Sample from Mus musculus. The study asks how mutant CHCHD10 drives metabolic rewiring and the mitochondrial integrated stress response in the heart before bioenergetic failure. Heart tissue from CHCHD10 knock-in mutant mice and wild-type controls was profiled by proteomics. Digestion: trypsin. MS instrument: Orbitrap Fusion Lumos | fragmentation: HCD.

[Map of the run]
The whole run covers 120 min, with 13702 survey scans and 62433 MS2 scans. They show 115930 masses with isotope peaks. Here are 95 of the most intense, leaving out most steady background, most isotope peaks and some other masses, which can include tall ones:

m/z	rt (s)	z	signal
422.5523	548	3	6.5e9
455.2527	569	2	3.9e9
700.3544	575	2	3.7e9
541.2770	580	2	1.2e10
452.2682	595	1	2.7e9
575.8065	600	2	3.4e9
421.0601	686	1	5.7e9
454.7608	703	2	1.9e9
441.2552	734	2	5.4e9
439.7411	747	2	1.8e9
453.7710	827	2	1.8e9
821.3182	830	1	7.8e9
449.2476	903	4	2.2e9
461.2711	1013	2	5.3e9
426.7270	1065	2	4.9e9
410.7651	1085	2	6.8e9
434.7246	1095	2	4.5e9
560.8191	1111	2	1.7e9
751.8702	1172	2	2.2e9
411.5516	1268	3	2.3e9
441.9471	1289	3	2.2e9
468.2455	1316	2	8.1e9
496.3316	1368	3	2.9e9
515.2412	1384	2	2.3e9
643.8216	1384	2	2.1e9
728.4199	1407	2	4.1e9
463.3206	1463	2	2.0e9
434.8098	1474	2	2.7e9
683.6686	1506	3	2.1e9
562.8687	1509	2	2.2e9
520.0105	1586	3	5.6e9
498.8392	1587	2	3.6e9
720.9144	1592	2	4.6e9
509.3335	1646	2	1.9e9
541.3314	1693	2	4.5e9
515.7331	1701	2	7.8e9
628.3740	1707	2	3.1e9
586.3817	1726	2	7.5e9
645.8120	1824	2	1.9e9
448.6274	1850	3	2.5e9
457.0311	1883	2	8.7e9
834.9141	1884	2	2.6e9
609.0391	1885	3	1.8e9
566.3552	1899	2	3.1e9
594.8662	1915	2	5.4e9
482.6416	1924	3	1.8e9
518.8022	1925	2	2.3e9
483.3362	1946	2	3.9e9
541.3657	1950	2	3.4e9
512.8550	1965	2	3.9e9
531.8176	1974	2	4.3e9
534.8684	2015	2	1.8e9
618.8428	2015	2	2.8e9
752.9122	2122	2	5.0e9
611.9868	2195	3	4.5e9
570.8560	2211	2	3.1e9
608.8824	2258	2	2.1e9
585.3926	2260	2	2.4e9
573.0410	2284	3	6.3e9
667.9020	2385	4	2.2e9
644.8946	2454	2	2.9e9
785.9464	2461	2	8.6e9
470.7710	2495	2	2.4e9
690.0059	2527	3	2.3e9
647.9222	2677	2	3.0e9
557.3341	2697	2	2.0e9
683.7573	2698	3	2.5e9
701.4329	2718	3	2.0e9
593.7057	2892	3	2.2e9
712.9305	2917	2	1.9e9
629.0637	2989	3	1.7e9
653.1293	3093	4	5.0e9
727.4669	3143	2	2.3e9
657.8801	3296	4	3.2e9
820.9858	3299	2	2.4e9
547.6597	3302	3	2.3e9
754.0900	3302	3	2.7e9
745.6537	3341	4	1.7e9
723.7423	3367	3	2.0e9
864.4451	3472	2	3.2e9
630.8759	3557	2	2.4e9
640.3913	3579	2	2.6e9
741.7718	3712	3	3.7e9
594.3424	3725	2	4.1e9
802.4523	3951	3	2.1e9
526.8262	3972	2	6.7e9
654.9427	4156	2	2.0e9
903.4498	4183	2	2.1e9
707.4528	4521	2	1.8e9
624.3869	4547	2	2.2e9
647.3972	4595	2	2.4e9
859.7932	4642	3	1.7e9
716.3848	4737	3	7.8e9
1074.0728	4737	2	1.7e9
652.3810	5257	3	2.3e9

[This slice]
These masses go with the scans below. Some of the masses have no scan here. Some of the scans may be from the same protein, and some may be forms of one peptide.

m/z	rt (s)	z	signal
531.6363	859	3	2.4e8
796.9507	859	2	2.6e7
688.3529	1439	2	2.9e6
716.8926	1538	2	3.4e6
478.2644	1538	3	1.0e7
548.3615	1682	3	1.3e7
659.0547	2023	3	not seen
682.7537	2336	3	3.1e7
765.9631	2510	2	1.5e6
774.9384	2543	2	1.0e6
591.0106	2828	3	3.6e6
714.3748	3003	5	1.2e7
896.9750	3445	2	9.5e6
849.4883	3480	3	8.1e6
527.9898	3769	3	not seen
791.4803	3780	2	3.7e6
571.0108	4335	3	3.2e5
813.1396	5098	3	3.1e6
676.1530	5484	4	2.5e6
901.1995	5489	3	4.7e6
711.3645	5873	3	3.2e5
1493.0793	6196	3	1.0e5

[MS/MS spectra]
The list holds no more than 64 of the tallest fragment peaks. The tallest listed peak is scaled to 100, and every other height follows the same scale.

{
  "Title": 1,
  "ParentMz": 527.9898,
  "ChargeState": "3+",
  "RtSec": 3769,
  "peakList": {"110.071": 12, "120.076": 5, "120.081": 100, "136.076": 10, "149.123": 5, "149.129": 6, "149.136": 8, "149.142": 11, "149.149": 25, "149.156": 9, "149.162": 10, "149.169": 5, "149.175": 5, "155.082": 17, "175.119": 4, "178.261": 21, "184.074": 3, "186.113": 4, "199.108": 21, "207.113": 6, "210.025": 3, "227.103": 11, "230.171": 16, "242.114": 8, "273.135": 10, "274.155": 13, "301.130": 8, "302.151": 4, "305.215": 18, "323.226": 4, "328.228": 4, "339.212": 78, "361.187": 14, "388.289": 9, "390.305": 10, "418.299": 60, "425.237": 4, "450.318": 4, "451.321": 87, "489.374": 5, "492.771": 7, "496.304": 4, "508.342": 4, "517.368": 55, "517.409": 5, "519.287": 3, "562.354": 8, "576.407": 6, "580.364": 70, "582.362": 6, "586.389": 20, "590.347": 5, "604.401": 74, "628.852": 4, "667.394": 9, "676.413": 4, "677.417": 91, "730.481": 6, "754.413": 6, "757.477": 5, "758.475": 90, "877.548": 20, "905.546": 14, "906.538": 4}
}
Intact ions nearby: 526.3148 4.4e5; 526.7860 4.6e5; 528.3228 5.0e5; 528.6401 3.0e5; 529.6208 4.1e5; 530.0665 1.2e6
Fragment matches: 451.321 y1 +K(tmtpro), 580.364 y2 +E, 677.417 y3 +P, 339.212 y3²⁺, 418.299 b1 +(tmtpro)-L, 517.368 b2 +V, 604.401 b3 +S, 758.475 b5 +PG, 905.546 b6 +F, 562.354 y2-H2O, 586.389 b3-H2O, 390.305 a1, 489.374 a2, 576.407 a3, 730.481 a5, 877.548 a6, 155.082 int PG, 199.108 int PE-CO, 227.103 int PE, 242.114 int SPG, 302.151 int PGF, 120.081 imm(F), 305.215 cleaved tag
Best hit: (tmtpro)-LVSPGFPEK(tmtpro)
Probability correct: 99%
Competing matches: none close
From: Mannan-binding lectin serine protease 2 (Masp2, Q91WP0)

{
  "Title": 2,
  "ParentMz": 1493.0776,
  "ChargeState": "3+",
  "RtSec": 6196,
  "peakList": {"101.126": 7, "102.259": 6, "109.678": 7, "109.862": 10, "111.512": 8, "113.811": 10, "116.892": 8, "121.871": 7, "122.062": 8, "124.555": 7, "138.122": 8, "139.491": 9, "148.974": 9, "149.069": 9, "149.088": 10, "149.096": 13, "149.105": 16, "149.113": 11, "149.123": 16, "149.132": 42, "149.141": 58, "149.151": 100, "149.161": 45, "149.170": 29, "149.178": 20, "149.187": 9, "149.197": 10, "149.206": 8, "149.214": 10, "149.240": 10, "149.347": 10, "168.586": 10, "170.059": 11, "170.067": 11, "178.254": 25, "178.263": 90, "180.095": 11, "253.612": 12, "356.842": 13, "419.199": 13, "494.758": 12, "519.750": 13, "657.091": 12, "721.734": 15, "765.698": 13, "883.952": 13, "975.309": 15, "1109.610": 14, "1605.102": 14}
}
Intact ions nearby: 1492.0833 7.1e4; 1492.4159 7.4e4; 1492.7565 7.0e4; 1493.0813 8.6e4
Fragment matches: none
Best hit: unknown

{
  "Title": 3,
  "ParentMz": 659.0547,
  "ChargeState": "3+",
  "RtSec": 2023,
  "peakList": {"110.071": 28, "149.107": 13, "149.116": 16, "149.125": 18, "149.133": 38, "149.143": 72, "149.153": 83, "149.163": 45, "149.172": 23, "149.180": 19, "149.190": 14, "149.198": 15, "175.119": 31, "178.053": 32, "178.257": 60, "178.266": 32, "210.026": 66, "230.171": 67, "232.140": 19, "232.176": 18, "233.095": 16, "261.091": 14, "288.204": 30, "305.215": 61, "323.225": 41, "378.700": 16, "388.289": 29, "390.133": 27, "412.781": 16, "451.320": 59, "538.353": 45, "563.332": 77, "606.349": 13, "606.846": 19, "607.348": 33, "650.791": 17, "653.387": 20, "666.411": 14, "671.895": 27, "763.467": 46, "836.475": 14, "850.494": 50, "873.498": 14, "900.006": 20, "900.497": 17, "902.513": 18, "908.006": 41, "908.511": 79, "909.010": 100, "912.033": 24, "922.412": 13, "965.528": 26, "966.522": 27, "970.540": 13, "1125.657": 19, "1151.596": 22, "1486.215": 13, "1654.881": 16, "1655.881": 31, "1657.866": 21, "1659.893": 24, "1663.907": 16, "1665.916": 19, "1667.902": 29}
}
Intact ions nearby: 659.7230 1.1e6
Fragment matches: 451.320 y1 +K(tmtpro), 538.353 y2 +S, 666.411 y3 +Q, 763.467 y4 +P, 850.494 y5 +S, 965.528 y6 +D, 1151.596 y7 +W, 412.781 b2²⁺ +(tmtpro)-SK(tmtpro), 1125.657 b4 +WD, 563.332 b4²⁺, 606.846 b5²⁺ +S, 653.387 parent-NH3³⁺, 305.215 cleaved tag
Best hit: (tmtpro)-SK(tmtpro)WDSPQSK(tmtpro)
Probability correct: 99%
Competing matches: none close
From: Myosin XVIIIb (Myo18b, E9PV66)

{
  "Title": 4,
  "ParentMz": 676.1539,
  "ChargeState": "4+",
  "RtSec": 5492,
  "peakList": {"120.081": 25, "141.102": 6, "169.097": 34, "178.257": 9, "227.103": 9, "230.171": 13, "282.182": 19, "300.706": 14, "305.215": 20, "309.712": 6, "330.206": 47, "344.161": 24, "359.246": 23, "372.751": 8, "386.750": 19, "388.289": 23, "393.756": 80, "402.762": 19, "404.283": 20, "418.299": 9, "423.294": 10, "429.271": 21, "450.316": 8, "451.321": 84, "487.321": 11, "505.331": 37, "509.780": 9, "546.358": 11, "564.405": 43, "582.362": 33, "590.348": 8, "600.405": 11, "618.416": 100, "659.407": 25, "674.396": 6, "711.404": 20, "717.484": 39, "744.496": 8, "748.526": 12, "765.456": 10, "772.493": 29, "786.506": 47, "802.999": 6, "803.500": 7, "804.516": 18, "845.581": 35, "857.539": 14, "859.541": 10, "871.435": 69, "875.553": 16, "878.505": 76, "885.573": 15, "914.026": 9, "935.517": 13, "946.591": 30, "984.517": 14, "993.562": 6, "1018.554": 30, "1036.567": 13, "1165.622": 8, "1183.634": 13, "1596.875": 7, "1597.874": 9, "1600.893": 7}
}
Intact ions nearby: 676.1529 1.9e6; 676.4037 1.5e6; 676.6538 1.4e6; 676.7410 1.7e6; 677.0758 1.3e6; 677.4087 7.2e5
Fragment matches: 451.321 y1 +K(tmtpro), 582.362 y2 +M, 711.404 y3 +E, 871.435 y4 +C(cam), 984.517 y5 +I, 765.456 y7²⁺ +K(tmtpro)L, 878.505 y9²⁺ +PE, 914.026 y10²⁺ +A, 404.283 b1 +(tmtpro)-V, 505.331 b2 +T, 618.416 b3 +L, 717.484 b4 +V, 804.516 b5 +S, 875.553 b6 +A, 946.591 b7 +A, 802.999 b10²⁺ +PEK(tmtpro), 859.541 b11²⁺ +L, 487.321 b2-H2O, 600.405 b3-H2O, 786.506 b5-H2O, 857.539 b6-H2O, 141.102 int AP-CO, 169.097 int AP, 227.103 int PE, 659.407 int PEK(tmtpro), 772.493 int PEK(tmtpro)L, 885.573 int PEK(tmtpro)LI, 305.215 cleaved tag, 803.500 b10²⁺ M+1
Best hit: (tmtpro)-VTLVSAAPEK(tmtpro)LIC(cam)EMK(tmtpro)
Probability correct: 99%
Competing matches: none close
From: Acyl-coenzyme A thioesterase 13 (Acot13, Q9CQR4)
Probably mixed in: (tmtpro)-IQEPYTFPAILK(tmtpro) [z=3] - 546.358 b2, 564.405 y2, 748.526 y4, 845.581 y5, 935.517 b5, 1036.567 b6, 1183.634 b7

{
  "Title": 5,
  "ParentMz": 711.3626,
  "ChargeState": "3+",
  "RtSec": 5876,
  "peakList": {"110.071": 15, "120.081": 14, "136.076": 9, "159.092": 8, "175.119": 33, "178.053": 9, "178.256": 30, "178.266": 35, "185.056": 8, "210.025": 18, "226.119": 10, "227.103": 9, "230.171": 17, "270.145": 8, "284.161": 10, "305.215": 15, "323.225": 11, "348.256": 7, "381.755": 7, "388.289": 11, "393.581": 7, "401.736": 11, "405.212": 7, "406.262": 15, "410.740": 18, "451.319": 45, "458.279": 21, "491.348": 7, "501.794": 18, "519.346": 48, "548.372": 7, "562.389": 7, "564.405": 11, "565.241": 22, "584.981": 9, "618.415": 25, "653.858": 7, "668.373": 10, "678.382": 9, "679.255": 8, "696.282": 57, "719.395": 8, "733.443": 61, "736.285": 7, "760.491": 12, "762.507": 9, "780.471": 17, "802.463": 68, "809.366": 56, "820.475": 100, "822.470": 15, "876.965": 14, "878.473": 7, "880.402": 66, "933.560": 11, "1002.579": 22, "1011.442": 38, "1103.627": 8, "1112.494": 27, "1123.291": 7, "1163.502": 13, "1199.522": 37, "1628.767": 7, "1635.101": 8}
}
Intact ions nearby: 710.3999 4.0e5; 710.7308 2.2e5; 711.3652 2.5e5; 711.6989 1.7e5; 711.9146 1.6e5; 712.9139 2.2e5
Fragment matches: 175.119 y1 +R, 405.212 y3 +TE, 565.241 y4 +C(cam), 696.282 y5 +M, 809.366 y6 +L, 880.402 y7 +A, 1011.442 y8 +M, 1112.494 y9 +T, 1199.522 y10 +S, 406.262 b1 +(tmtpro)-T, 519.346 b2 +L, 618.415 b3 +V, 733.443 b4 +D, 820.475 b5 +S, 933.560 b6 +I, 679.255 y5-NH3, 802.463 b5-H2O, 1002.579 b7-H2O, 1103.627 b8-H2O, 491.348 a2, 305.215 cleaved tag
Best hit: (tmtpro)-TLVDSISTMALMC(cam)TER
Probability correct: 99%
Competing matches: none close
From: Acyl-coenzyme A thioesterase 13 (Acot13, Q9CQR4)

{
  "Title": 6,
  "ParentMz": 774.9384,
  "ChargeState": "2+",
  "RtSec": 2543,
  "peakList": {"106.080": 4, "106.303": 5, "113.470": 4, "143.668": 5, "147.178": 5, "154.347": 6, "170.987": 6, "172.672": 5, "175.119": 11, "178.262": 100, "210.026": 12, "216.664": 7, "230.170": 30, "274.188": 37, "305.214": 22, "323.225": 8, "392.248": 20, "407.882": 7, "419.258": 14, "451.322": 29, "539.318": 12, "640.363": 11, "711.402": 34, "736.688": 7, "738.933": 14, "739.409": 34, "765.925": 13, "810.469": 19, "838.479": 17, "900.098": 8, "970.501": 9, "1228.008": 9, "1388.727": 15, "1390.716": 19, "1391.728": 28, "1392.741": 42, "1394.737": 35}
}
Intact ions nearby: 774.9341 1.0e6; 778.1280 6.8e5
Fragment matches: 451.322 y1 +K(tmtpro), 739.409 y3 +C(cam)Q, 838.479 y4 +V, 392.248 b1 +(tmtpro)-S, 539.318 b2 +F, 640.363 b3 +T, 711.402 b4 +A, 810.469 b5 +V, 970.501 b6 +C(cam), 305.214 cleaved tag
Best hit: (tmtpro)-SFTAVC(cam)QK(tmtpro)
Probability correct: 99%
Competing matches: none close
From: Mannan-binding lectin serine protease 2 (Masp2, Q91WP0)

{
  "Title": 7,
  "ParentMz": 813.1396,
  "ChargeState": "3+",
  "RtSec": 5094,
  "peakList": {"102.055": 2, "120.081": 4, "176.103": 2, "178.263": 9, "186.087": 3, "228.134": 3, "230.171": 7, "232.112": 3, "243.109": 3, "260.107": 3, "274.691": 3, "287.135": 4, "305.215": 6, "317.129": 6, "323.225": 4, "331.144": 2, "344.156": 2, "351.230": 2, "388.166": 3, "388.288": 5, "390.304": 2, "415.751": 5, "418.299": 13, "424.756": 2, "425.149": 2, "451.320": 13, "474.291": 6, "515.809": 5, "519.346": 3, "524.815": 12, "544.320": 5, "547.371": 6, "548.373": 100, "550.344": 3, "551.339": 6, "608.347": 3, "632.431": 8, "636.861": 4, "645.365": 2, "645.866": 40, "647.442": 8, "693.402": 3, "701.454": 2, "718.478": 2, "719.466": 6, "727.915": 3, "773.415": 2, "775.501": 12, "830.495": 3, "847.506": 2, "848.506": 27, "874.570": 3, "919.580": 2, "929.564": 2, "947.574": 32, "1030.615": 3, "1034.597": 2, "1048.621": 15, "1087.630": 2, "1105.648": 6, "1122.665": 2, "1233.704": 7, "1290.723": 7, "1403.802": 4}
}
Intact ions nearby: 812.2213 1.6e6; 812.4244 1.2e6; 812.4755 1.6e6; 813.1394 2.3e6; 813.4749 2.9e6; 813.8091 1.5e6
Fragment matches: 451.320 y1 +K(tmtpro), 548.373 y2 +P, 274.691 y2²⁺, 647.442 y3 +V, 718.478 y4 +A, 775.501 y5 +G, 874.570 y6 +V, 1034.597 y7 +C(cam), 418.299 b1 +(tmtpro)-L, 519.346 b2 +T, 632.431 b3 +L, 719.466 b4 +S, 848.506 b5 +E, 947.574 b6 +V, 1048.621 b7 +T, 1105.648 b8 +G, 1233.704 b9 +Q, 1290.723 b10 +G, 1403.802 b11 +L, 351.230 y4-NH3²⁺, 701.454 b4-H2O, 830.495 b5-H2O, 929.564 b6-H2O, 1030.615 b7-H2O, 1087.630 b8-H2O, 390.304 a1, 919.580 a6, 186.087 int GQ, 228.134 int VGA, 232.112 int C(cam)V-CO, 243.109 int GQG, 260.107 int C(cam)V, 287.135 int TGQ, 317.129 int C(cam)VG, 331.144 int GLC(cam), 344.156 int TGQG, 388.166 int C(cam)VGA, 102.055 imm(E), 305.215 cleaved tag
Best hit: (tmtpro)-LTLSEVTGQGLC(cam)VGAVPK(tmtpro)
Probability correct: 99%
Competing matches: none close
From: MLV-related proviral Env polyprotein (P10404)

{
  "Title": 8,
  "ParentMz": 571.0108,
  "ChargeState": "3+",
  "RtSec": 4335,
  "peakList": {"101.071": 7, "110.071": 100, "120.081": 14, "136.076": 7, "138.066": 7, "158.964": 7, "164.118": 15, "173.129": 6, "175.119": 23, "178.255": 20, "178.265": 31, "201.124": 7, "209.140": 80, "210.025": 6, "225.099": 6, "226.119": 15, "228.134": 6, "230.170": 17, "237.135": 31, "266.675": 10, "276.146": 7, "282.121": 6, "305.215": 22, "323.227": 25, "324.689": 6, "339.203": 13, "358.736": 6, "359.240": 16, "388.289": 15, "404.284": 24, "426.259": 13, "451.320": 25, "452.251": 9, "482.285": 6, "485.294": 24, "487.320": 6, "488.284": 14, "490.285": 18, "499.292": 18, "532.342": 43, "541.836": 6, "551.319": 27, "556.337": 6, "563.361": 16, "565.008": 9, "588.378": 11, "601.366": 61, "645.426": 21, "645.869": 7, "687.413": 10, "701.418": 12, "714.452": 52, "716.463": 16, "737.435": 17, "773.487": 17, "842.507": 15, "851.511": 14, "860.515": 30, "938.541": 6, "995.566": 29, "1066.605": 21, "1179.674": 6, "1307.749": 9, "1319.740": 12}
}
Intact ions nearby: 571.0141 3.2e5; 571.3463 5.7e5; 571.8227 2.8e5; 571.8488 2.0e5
Fragment matches: 175.119 y1 +R, 359.240 y3 +AL, 488.284 y4 +E, 601.366 y5 +L, 714.452 y6 +I, 851.511 y7 +H, 426.259 y7²⁺, 938.541 y8 +S, 995.566 y9 +G, 1066.605 y10 +A, 1179.674 y11 +L, 1307.749 y12 +Q, 404.284 b1 +(tmtpro)-V, 532.342 b2 +Q, 645.426 b3 +L, 716.463 b4 +A, 773.487 b5 +G, 860.515 b6 +S, 499.292 b7²⁺ +H, 645.869 y12-NH3²⁺, 842.507 b6-H2O, 490.285 b7-H2O²⁺, 565.008 parent-H2O³⁺, 225.099 int SH, 282.121 int GSH, 101.071 imm(Q), 110.071 imm(H), 305.215 cleaved tag
Best hit: (tmtpro)-VQLAGSHILEALR
Probability correct: 99%
Competing matches: none close
From: Myosin XVIIIb (Myo18b, E9PV66)

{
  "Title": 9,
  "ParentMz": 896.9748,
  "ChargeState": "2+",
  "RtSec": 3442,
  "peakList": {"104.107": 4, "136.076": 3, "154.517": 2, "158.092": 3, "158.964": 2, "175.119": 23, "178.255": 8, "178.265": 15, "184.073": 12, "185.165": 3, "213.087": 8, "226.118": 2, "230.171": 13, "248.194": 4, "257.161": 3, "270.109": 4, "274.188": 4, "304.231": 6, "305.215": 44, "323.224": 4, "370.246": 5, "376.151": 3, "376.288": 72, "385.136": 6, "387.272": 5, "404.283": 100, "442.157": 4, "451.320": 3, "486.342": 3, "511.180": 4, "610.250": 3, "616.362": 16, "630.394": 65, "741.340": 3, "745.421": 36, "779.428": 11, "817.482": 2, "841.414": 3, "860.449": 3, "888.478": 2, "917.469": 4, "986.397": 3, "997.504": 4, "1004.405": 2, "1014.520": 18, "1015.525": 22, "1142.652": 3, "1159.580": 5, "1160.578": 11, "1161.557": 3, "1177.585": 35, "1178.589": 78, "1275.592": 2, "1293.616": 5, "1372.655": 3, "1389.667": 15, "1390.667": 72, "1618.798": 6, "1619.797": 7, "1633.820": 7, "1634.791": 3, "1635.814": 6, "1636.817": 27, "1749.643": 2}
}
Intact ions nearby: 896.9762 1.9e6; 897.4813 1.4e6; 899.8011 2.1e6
Fragment matches: 175.119 y1 +R, 274.188 y2 +V, 387.272 y3 +L, 486.342 y4 +V, 630.394 y6 +GS, 745.421 y7 +D, 860.449 y8 +D, 917.469 y9 +G, 1014.520 y10 +P, 1177.585 y11 +Y, 1389.667 y13 +PD, 404.283 b1 +(tmtpro)-V, 616.362 b3 +PD, 779.428 b4 +Y, 158.092 y1-NH3, 257.161 y2-NH3, 370.246 y3-NH3, 997.504 y10-NH3, 1159.580 y11-H2O, 1275.592 y12-NH3, 376.288 a1, 213.087 int PD, 270.109 int PGD, 376.151 int PDY, 385.136 int PGDD, 442.157 int PGDDG, 136.076 imm(Y), 305.215 cleaved tag, 1015.525 y10 M+1
Best hit: (tmtpro)-VPDYPGDDGSVLVR
Probability correct: 99%
Competing matches: none close
From: Prostaglandin G/H synthase 1 (Ptgs1, P22437)

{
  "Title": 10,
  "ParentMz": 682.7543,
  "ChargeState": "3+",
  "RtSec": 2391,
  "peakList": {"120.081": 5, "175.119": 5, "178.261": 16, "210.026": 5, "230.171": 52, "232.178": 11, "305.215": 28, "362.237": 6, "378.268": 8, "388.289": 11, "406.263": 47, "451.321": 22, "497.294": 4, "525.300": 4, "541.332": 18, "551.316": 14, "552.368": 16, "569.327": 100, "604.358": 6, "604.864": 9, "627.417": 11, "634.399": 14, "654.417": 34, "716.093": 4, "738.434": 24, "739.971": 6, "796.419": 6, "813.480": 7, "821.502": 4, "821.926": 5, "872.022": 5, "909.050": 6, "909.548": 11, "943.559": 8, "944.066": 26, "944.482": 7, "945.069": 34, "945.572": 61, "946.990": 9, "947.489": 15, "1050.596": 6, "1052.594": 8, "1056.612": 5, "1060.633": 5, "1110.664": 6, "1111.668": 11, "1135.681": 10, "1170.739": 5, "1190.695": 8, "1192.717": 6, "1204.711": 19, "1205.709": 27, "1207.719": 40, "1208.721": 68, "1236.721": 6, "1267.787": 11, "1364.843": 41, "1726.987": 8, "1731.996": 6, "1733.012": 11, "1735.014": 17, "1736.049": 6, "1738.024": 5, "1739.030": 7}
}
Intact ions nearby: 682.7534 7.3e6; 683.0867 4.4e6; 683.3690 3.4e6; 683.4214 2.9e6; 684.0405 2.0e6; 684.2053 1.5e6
Fragment matches: 451.321 y1 +K(tmtpro), 552.368 y2 +T, 738.434 y4 +GE, 1170.739 y5 +K(tmtpro), 1267.787 y6 +P, 634.399 y6²⁺, 1364.843 y7 +P, 406.263 b1 +(tmtpro)-T, 569.327 b2 +Y, 551.316 b2-H2O, 378.268 a1, 541.332 a2, 654.417 a3, 627.417 int PPK(tmtpro), 813.480 int PPK(tmtpro)GE, 305.215 cleaved tag
Best hit: (tmtpro)-TYIPPK(tmtpro)GETK(tmtpro)
Probability correct: 99%
Competing matches: none close
From: High mobility group protein B1 (Hmgb1, P63158)

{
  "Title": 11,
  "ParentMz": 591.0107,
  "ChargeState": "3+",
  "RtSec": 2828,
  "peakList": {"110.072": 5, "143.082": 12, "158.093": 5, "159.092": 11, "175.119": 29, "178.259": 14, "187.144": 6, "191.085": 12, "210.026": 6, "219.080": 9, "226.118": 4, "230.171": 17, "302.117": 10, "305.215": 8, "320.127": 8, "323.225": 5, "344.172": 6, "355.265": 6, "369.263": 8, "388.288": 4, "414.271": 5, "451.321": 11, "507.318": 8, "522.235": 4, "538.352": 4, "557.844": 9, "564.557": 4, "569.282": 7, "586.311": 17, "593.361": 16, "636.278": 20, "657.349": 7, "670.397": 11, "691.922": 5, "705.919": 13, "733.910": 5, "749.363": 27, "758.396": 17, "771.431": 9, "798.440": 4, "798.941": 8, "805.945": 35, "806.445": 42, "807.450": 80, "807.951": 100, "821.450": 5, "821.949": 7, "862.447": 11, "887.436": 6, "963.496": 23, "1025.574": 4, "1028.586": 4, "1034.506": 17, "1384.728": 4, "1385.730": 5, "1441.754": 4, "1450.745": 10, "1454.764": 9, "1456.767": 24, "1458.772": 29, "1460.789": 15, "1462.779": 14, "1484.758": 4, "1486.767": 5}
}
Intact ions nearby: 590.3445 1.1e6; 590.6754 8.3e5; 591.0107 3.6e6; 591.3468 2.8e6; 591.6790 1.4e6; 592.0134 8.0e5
Fragment matches: 175.119 y1 +R, 586.311 y5, 657.349 y6 +A, 758.396 y7 +T, 887.436 y8 +E, 1034.506 y9 +F, 369.263 b1²⁺ +(tmtpro)-K(tmtpro), 507.318 b3²⁺ +FE, 557.844 b4²⁺ +T, 593.361 b5²⁺ +A, 670.397 b7²⁺ +PG, 705.919 b8²⁺ +A, 158.093 y1-NH3, 344.172 y2-NH3, 569.282 y5-NH3, 226.118 int APG, 159.092 imm(W), 305.215 cleaved tag
Best hit: (tmtpro)-K(tmtpro)FETAPGAWR
Probability correct: 99%
Competing matches: none close
From: Ubiquitin-associated protein 2-like (Ubap2l, Q80X50)

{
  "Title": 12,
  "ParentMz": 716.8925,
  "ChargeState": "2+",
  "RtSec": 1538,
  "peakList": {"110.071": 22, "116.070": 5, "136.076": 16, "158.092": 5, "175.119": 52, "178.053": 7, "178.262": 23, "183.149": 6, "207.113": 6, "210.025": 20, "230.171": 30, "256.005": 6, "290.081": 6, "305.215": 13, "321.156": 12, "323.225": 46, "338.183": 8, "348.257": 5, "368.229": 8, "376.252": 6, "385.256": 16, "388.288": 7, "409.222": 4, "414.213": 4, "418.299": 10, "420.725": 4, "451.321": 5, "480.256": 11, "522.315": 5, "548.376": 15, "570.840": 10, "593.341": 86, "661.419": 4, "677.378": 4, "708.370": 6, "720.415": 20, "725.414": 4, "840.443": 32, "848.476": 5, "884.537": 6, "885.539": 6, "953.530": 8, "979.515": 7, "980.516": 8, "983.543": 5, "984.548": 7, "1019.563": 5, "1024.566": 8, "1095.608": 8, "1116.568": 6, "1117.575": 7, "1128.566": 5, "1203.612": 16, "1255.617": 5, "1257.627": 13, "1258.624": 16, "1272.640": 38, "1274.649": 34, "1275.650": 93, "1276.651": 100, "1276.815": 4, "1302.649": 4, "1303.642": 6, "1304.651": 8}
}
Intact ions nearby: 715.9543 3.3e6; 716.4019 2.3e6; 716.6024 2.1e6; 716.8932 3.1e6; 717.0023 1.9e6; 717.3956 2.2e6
Fragment matches: 175.119 y1 +R, 338.183 y2 +Y, 409.222 y3 +A, 480.256 y4 +A, 593.341 y5 +I, 708.370 y6 +D, 570.840 y7²⁺ +K(tmtpro), 725.414 b3 +YEK(tmtpro), 840.443 b4 +D, 420.725 b4²⁺, 953.530 b5 +I, 1024.566 b6 +A, 1095.608 b7 +A, 158.092 y1-NH3, 321.156 y2-NH3, 661.419 int K(tmtpro)DI, 677.378 int EK(tmtpro)D, 136.076 imm(Y), 305.215 cleaved tag
Best hit: YEK(tmtpro)DIAAYR
Probability correct: 99%
Competing matches: none close
From: High mobility group protein B1 (Hmgb1, P63158) (or a close relative)

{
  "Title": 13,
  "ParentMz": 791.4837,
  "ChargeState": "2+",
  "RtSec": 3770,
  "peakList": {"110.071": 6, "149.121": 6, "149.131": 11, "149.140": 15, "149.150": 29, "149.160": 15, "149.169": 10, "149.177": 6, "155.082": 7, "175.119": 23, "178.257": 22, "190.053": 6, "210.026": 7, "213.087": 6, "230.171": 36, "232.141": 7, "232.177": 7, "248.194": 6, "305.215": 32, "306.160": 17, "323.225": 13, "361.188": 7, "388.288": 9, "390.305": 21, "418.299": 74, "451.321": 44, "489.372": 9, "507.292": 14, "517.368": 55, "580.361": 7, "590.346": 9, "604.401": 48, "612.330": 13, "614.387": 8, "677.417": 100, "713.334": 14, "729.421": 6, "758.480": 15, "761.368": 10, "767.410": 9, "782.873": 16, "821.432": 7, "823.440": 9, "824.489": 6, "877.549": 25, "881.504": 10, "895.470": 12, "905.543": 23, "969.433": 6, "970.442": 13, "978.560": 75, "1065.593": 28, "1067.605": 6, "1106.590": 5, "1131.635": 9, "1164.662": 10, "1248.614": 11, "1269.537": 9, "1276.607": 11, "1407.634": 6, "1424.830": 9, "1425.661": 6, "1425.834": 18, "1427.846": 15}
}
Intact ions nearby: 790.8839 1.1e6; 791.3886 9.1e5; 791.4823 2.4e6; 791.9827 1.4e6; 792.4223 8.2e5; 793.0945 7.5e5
The same neutral mass as scan 1, at another charge and at about the same time. Recurring here: scan 1's b1, b2, b3, b5, b6, y1, y2 and y3.
Fragment matches: 451.321 y1 +K(tmtpro), 580.361 y2 +E, 677.417 y3 +P, 824.489 y4 +F, 881.504 y5 +G, 978.560 y6 +P, 1065.593 y7 +S, 1164.662 y8 +V, 418.299 b1 +(tmtpro)-L, 517.368 b2 +V, 604.401 b3 +S, 758.480 b5 +PG, 905.543 b6 +F, 1131.635 b8 +PE, 390.305 a1, 489.372 a2, 877.549 a6, 155.082 int PG, 305.215 cleaved tag
Best hit: (tmtpro)-LVSPGFPEK(tmtpro)
Probability correct: 99%
Competing matches: none close
From: Mannan-binding lectin serine protease 2 (Masp2, Q91WP0)

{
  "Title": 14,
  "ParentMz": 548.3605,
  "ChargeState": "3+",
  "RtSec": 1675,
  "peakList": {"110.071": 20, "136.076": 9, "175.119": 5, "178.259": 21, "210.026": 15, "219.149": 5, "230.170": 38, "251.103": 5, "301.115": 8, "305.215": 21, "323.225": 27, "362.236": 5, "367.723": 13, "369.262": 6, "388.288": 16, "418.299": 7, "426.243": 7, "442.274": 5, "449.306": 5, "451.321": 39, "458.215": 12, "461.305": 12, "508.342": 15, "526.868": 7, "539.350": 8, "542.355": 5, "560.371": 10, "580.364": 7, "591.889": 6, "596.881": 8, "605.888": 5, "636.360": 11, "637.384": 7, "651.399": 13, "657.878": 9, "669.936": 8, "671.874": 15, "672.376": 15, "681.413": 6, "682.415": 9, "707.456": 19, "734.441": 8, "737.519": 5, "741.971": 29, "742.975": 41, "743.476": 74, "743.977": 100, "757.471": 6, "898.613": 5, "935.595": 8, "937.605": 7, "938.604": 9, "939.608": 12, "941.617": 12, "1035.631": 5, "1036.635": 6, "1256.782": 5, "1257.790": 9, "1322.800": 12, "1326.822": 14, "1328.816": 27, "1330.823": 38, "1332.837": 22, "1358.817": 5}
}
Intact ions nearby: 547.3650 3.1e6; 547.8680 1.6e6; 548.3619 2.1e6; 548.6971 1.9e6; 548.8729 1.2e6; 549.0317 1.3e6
Fragment matches: 451.321 y1 +K(tmtpro), 580.364 y2 +E, 651.399 y3 +A, 542.355 y4²⁺ +K(tmtpro), 591.889 y5²⁺ +V, 362.236 b1 +(tmtpro)-G, 461.305 b2 +V, 560.371 b3 +V, 596.881 b6²⁺ +K(tmtpro)AE, 305.215 cleaved tag
Best hit: (tmtpro)-GVVK(tmtpro)AEK(tmtpro)
Probability correct: 90%
Competing matches: none close
From: High mobility group protein B1 (Hmgb1, P63158)

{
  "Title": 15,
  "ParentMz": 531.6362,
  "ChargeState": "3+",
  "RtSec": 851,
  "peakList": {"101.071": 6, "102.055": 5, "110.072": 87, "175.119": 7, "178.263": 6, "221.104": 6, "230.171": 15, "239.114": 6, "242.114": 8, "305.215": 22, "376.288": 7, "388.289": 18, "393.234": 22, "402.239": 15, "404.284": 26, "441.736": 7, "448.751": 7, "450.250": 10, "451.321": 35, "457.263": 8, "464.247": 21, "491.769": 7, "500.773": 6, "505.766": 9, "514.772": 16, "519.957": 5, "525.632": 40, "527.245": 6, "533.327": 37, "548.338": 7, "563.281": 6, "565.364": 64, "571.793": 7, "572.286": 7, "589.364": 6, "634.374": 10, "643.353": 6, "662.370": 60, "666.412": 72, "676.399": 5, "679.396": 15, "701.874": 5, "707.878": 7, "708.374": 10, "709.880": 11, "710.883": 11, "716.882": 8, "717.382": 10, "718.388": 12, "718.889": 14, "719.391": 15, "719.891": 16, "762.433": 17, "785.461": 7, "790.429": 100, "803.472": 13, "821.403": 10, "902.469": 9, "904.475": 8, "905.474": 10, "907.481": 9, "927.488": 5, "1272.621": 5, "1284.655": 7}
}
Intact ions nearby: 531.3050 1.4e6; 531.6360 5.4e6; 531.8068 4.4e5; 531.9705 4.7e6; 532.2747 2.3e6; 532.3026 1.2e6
Fragment matches: 451.321 y1 +K(tmtpro), 565.364 y2 +N, 666.412 y3 +T, 803.472 y4 +H, 402.239 y4²⁺, 404.284 b1 +(tmtpro)-V, 533.327 b2 +E, 662.370 b3 +E, 790.429 b4 +Q, 927.488 b5 +H, 464.247 b5²⁺, 514.772 b6²⁺ +T, 571.793 b7²⁺ +N, 548.338 y2-NH3, 785.461 y4-H2O, 393.234 y4-H2O²⁺, 457.263 y5-H2O²⁺, 505.766 b6-H2O²⁺, 563.281 b7-NH3²⁺, 376.288 a1, 634.374 a3, 762.433 a4, 525.632 parent-H2O³⁺, 221.104 int HT-H2O, 239.114 int HT, 101.071 imm(Q), 102.055 imm(E), 110.072 imm(H), 305.215 cleaved tag
Best hit: (tmtpro)-VEEQHTNK(tmtpro)
Probability correct: 99%
Competing matches: none close
From: Acyl-coenzyme A thioesterase 13 (Acot13, Q9CQR4)

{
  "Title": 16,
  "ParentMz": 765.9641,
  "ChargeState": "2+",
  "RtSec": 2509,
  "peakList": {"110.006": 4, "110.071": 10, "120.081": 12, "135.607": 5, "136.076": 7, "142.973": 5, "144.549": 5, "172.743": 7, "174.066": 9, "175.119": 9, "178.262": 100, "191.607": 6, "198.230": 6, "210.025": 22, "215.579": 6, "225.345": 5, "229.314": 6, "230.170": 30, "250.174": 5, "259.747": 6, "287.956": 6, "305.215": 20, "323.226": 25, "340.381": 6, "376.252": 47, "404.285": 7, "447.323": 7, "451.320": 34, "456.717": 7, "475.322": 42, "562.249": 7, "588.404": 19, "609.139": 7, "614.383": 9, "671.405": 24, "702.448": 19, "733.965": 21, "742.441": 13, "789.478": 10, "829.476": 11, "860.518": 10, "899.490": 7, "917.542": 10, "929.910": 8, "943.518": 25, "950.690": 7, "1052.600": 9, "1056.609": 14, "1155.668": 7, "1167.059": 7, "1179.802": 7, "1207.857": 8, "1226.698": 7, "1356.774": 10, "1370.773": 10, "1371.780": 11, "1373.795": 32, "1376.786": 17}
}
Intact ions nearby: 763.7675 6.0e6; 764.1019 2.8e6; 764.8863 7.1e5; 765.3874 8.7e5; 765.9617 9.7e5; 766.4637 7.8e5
Fragment matches: 451.320 y1 +K(tmtpro), 614.383 y2 +Y, 671.405 y3 +G, 742.441 y4 +A, 829.476 y5 +S, 943.518 y6 +N, 1056.609 y7 +I, 1155.668 y8 +V, 376.252 b1 +(tmtpro)-A, 475.322 b2 +V, 588.404 b3 +I, 702.448 b4 +N, 789.478 b5 +S, 860.518 b6 +A, 917.542 b7 +G, 447.323 a2, 136.076 imm(Y), 305.215 cleaved tag
Best hit: (tmtpro)-AVINSAGYK(tmtpro)
Probability correct: 99%
Competing matches: none close
From: Protein Niban 2 (Niban2, Q8R1F1)

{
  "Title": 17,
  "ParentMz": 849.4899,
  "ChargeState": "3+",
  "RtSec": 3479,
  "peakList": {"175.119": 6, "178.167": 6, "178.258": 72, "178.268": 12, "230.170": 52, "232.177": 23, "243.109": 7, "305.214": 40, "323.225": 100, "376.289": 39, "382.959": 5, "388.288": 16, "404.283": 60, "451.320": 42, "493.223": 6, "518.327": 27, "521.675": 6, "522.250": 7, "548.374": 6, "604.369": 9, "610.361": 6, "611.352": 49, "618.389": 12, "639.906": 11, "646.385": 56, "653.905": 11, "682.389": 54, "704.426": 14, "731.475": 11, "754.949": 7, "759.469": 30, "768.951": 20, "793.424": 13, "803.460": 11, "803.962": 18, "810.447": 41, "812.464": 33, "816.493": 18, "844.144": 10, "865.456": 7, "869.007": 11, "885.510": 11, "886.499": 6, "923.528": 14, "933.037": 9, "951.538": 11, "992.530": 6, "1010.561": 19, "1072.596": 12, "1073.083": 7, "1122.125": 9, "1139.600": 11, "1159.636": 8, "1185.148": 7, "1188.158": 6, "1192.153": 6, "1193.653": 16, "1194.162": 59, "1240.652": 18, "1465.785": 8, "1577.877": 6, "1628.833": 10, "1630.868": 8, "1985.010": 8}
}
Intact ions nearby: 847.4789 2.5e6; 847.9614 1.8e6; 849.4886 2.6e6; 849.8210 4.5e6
Fragment matches: none
Best hit: no confident match

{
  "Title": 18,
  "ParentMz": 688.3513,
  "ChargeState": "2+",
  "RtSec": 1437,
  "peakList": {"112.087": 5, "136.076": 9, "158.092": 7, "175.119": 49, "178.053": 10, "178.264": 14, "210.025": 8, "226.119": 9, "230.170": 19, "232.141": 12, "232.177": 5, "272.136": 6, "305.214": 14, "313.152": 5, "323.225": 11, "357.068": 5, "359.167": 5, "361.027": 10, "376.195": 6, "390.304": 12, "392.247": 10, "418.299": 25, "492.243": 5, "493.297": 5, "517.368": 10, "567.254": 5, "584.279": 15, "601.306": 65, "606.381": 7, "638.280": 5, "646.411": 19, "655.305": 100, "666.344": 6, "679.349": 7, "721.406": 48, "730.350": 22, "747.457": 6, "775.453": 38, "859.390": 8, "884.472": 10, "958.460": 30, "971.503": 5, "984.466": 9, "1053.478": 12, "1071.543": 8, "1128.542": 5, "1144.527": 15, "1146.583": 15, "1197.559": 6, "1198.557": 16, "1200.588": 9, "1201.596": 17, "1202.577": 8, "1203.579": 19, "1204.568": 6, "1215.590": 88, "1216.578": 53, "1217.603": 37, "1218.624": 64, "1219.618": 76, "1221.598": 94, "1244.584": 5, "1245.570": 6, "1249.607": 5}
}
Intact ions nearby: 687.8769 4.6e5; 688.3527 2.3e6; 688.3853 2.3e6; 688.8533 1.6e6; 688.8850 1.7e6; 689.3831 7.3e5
Fragment matches: 175.119 y1 +R, 492.243 y4 +STE, 655.305 y5 +Y, 984.466 y8 +TLD, 392.247 b1 +(tmtpro)-S, 493.297 b2 +T, 606.381 b3 +L, 721.406 b4 +D, 884.472 b5 +Y, 971.503 b6 +S, 1201.596 b8 +TE, 158.092 y1-NH3, 638.280 y5-NH3, 679.349 parent-H2O²⁺, 112.087 imm(R-NH3), 136.076 imm(Y), 305.214 cleaved tag
Best hit: (tmtpro)-STLDYSTER
Probability correct: 90%
Competing matches: none close
From: ATP-binding cassette sub-family C member 9 (Abcc9, P70170)
Probably mixed in: (tmtpro)-IVEEPQSNR [z=2] - 376.195 y3, 517.368 b2, 601.306 y5, 646.411 b3, 730.350 y6, 775.453 b4, 859.390 y7, 958.460 y8

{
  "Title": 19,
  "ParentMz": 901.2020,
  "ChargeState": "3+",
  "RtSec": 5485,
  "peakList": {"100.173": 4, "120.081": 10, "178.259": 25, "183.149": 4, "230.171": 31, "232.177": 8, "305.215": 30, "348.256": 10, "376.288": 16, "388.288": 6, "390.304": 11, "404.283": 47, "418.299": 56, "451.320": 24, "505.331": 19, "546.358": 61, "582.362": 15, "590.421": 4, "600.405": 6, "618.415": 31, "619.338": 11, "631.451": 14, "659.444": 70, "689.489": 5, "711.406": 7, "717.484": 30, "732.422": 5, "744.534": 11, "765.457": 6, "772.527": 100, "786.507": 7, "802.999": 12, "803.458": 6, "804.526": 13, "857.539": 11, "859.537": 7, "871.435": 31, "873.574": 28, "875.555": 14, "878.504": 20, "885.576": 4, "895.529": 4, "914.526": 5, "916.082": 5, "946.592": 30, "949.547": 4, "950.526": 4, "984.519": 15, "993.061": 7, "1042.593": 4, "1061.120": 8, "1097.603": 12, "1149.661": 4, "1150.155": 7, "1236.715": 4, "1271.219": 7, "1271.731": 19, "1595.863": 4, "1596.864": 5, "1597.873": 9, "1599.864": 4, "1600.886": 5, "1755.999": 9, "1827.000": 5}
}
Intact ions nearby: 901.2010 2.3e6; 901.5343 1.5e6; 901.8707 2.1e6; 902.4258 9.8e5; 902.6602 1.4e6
The same neutral mass as scan 4, in a different charge state and at about the same time. Recurring here: that scan's b11²⁺, y1, y2, y3, y4, y5, y7²⁺ and y9²⁺.
Fragment matches: 451.320 y1 +K(tmtpro), 582.362 y2 +M, 711.406 y3 +E, 871.435 y4 +C(cam), 984.519 y5 +I, 1097.603 y6 +L, 765.457 y7²⁺ +K(tmtpro), 1755.999 y9 +PE, 878.504 y9²⁺, 949.547 y11²⁺ +AA, 993.061 y12²⁺ +S, 1042.593 y13²⁺ +V, 1149.661 y15²⁺ +TL, 404.283 b1 +(tmtpro)-V, 505.331 b2 +T, 618.415 b3 +L, 717.484 b4 +V, 875.555 b6 +SA, 946.592 b7 +A, 802.999 b10²⁺ +PEK(tmtpro), 859.537 b11²⁺ +L, 916.082 b12²⁺ +I, 600.405 b3-H2O, 786.507 b5-H2O, 857.539 b6-H2O, 376.288 a1, 590.421 a3, 689.489 a4, 895.529 parent-NH3³⁺, 885.576 int PEK(tmtpro)LI, 305.215 cleaved tag, 1150.155 y15²⁺ M+1
Best hit: (tmtpro)-VTLVSAAPEK(tmtpro)LIC(cam)EMK(tmtpro)
Probability correct: 99%
Competing matches: none close
From: Acyl-coenzyme A thioesterase 13 (Acot13, Q9CQR4)

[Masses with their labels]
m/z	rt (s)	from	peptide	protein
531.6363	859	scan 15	(tmtpro)-VEEQHTNK(tmtpro)	Acot13
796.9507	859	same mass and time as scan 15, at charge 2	(tmtpro)-VEEQHTNK(tmtpro)	Acot13
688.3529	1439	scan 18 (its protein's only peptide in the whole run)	(tmtpro)-STLDYSTER	Abcc9 (rests on one peptide)
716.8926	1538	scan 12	YEK(tmtpro)DIAAYR	Hmgb1 (or a close relative)
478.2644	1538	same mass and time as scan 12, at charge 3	YEK(tmtpro)DIAAYR	Hmgb1 (or a close relative)
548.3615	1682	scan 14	(tmtpro)-GVVK(tmtpro)AEK(tmtpro)	Hmgb1
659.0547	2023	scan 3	(tmtpro)-SK(tmtpro)WDSPQSK(tmtpro)	Myo18b
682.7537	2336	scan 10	(tmtpro)-TYIPPK(tmtpro)GETK(tmtpro)	Hmgb1
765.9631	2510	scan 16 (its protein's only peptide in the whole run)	(tmtpro)-AVINSAGYK(tmtpro)	Niban2 (rests on one peptide)
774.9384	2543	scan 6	(tmtpro)-SFTAVC(cam)QK(tmtpro)	Masp2
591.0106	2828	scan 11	(tmtpro)-K(tmtpro)FETAPGAWR	Ubap2l
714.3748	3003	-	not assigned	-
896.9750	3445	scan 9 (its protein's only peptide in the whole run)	(tmtpro)-VPDYPGDDGSVLVR	Ptgs1 (rests on one peptide)
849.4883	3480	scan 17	not assigned	-
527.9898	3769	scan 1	(tmtpro)-LVSPGFPEK(tmtpro)	Masp2
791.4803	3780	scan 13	(tmtpro)-LVSPGFPEK(tmtpro)	Masp2
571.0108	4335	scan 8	(tmtpro)-VQLAGSHILEALR	Myo18b
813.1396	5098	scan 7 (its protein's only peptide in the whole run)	(tmtpro)-LTLSEVTGQGLC(cam)VGAVPK(tmtpro)	MLV-related proviral Env polyprotein (P10404) (rests on one peptide)
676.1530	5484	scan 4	(tmtpro)-VTLVSAAPEK(tmtpro)LIC(cam)EMK(tmtpro)	Acot13
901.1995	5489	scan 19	(tmtpro)-VTLVSAAPEK(tmtpro)LIC(cam)EMK(tmtpro)	Acot13
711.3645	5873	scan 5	(tmtpro)-TLVDSISTMALMC(cam)TER	Acot13
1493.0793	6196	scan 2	not assigned	-

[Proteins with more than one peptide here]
- Scans 1, 6 and 13: 2 peptides of Mannan-binding lectin serine protease 2 (Masp2, Q91WP0). These scans cover residues 30-38 and 343-350 of its 685 residues.
- Scans 3 and 8: 2 peptides of Myosin XVIIIb (Myo18b, E9PV66). These scans cover residues 316-324 and 1282-1294 of its 2605 residues.
- Scans 4, 5, 15 and 19: 3 peptides of Acyl-coenzyme A thioesterase 13 (Acot13, Q9CQR4). These scans cover residues 28-51 and 62-77 of its 140 residues.
- Scans 10, 12 and 14: 3 peptides of High mobility group protein B1 (Hmgb1, P63158). These scans cover residues 77-86, 155-163 and 174-180 of its 215 residues. 1 of the peptides could also come from a close relative.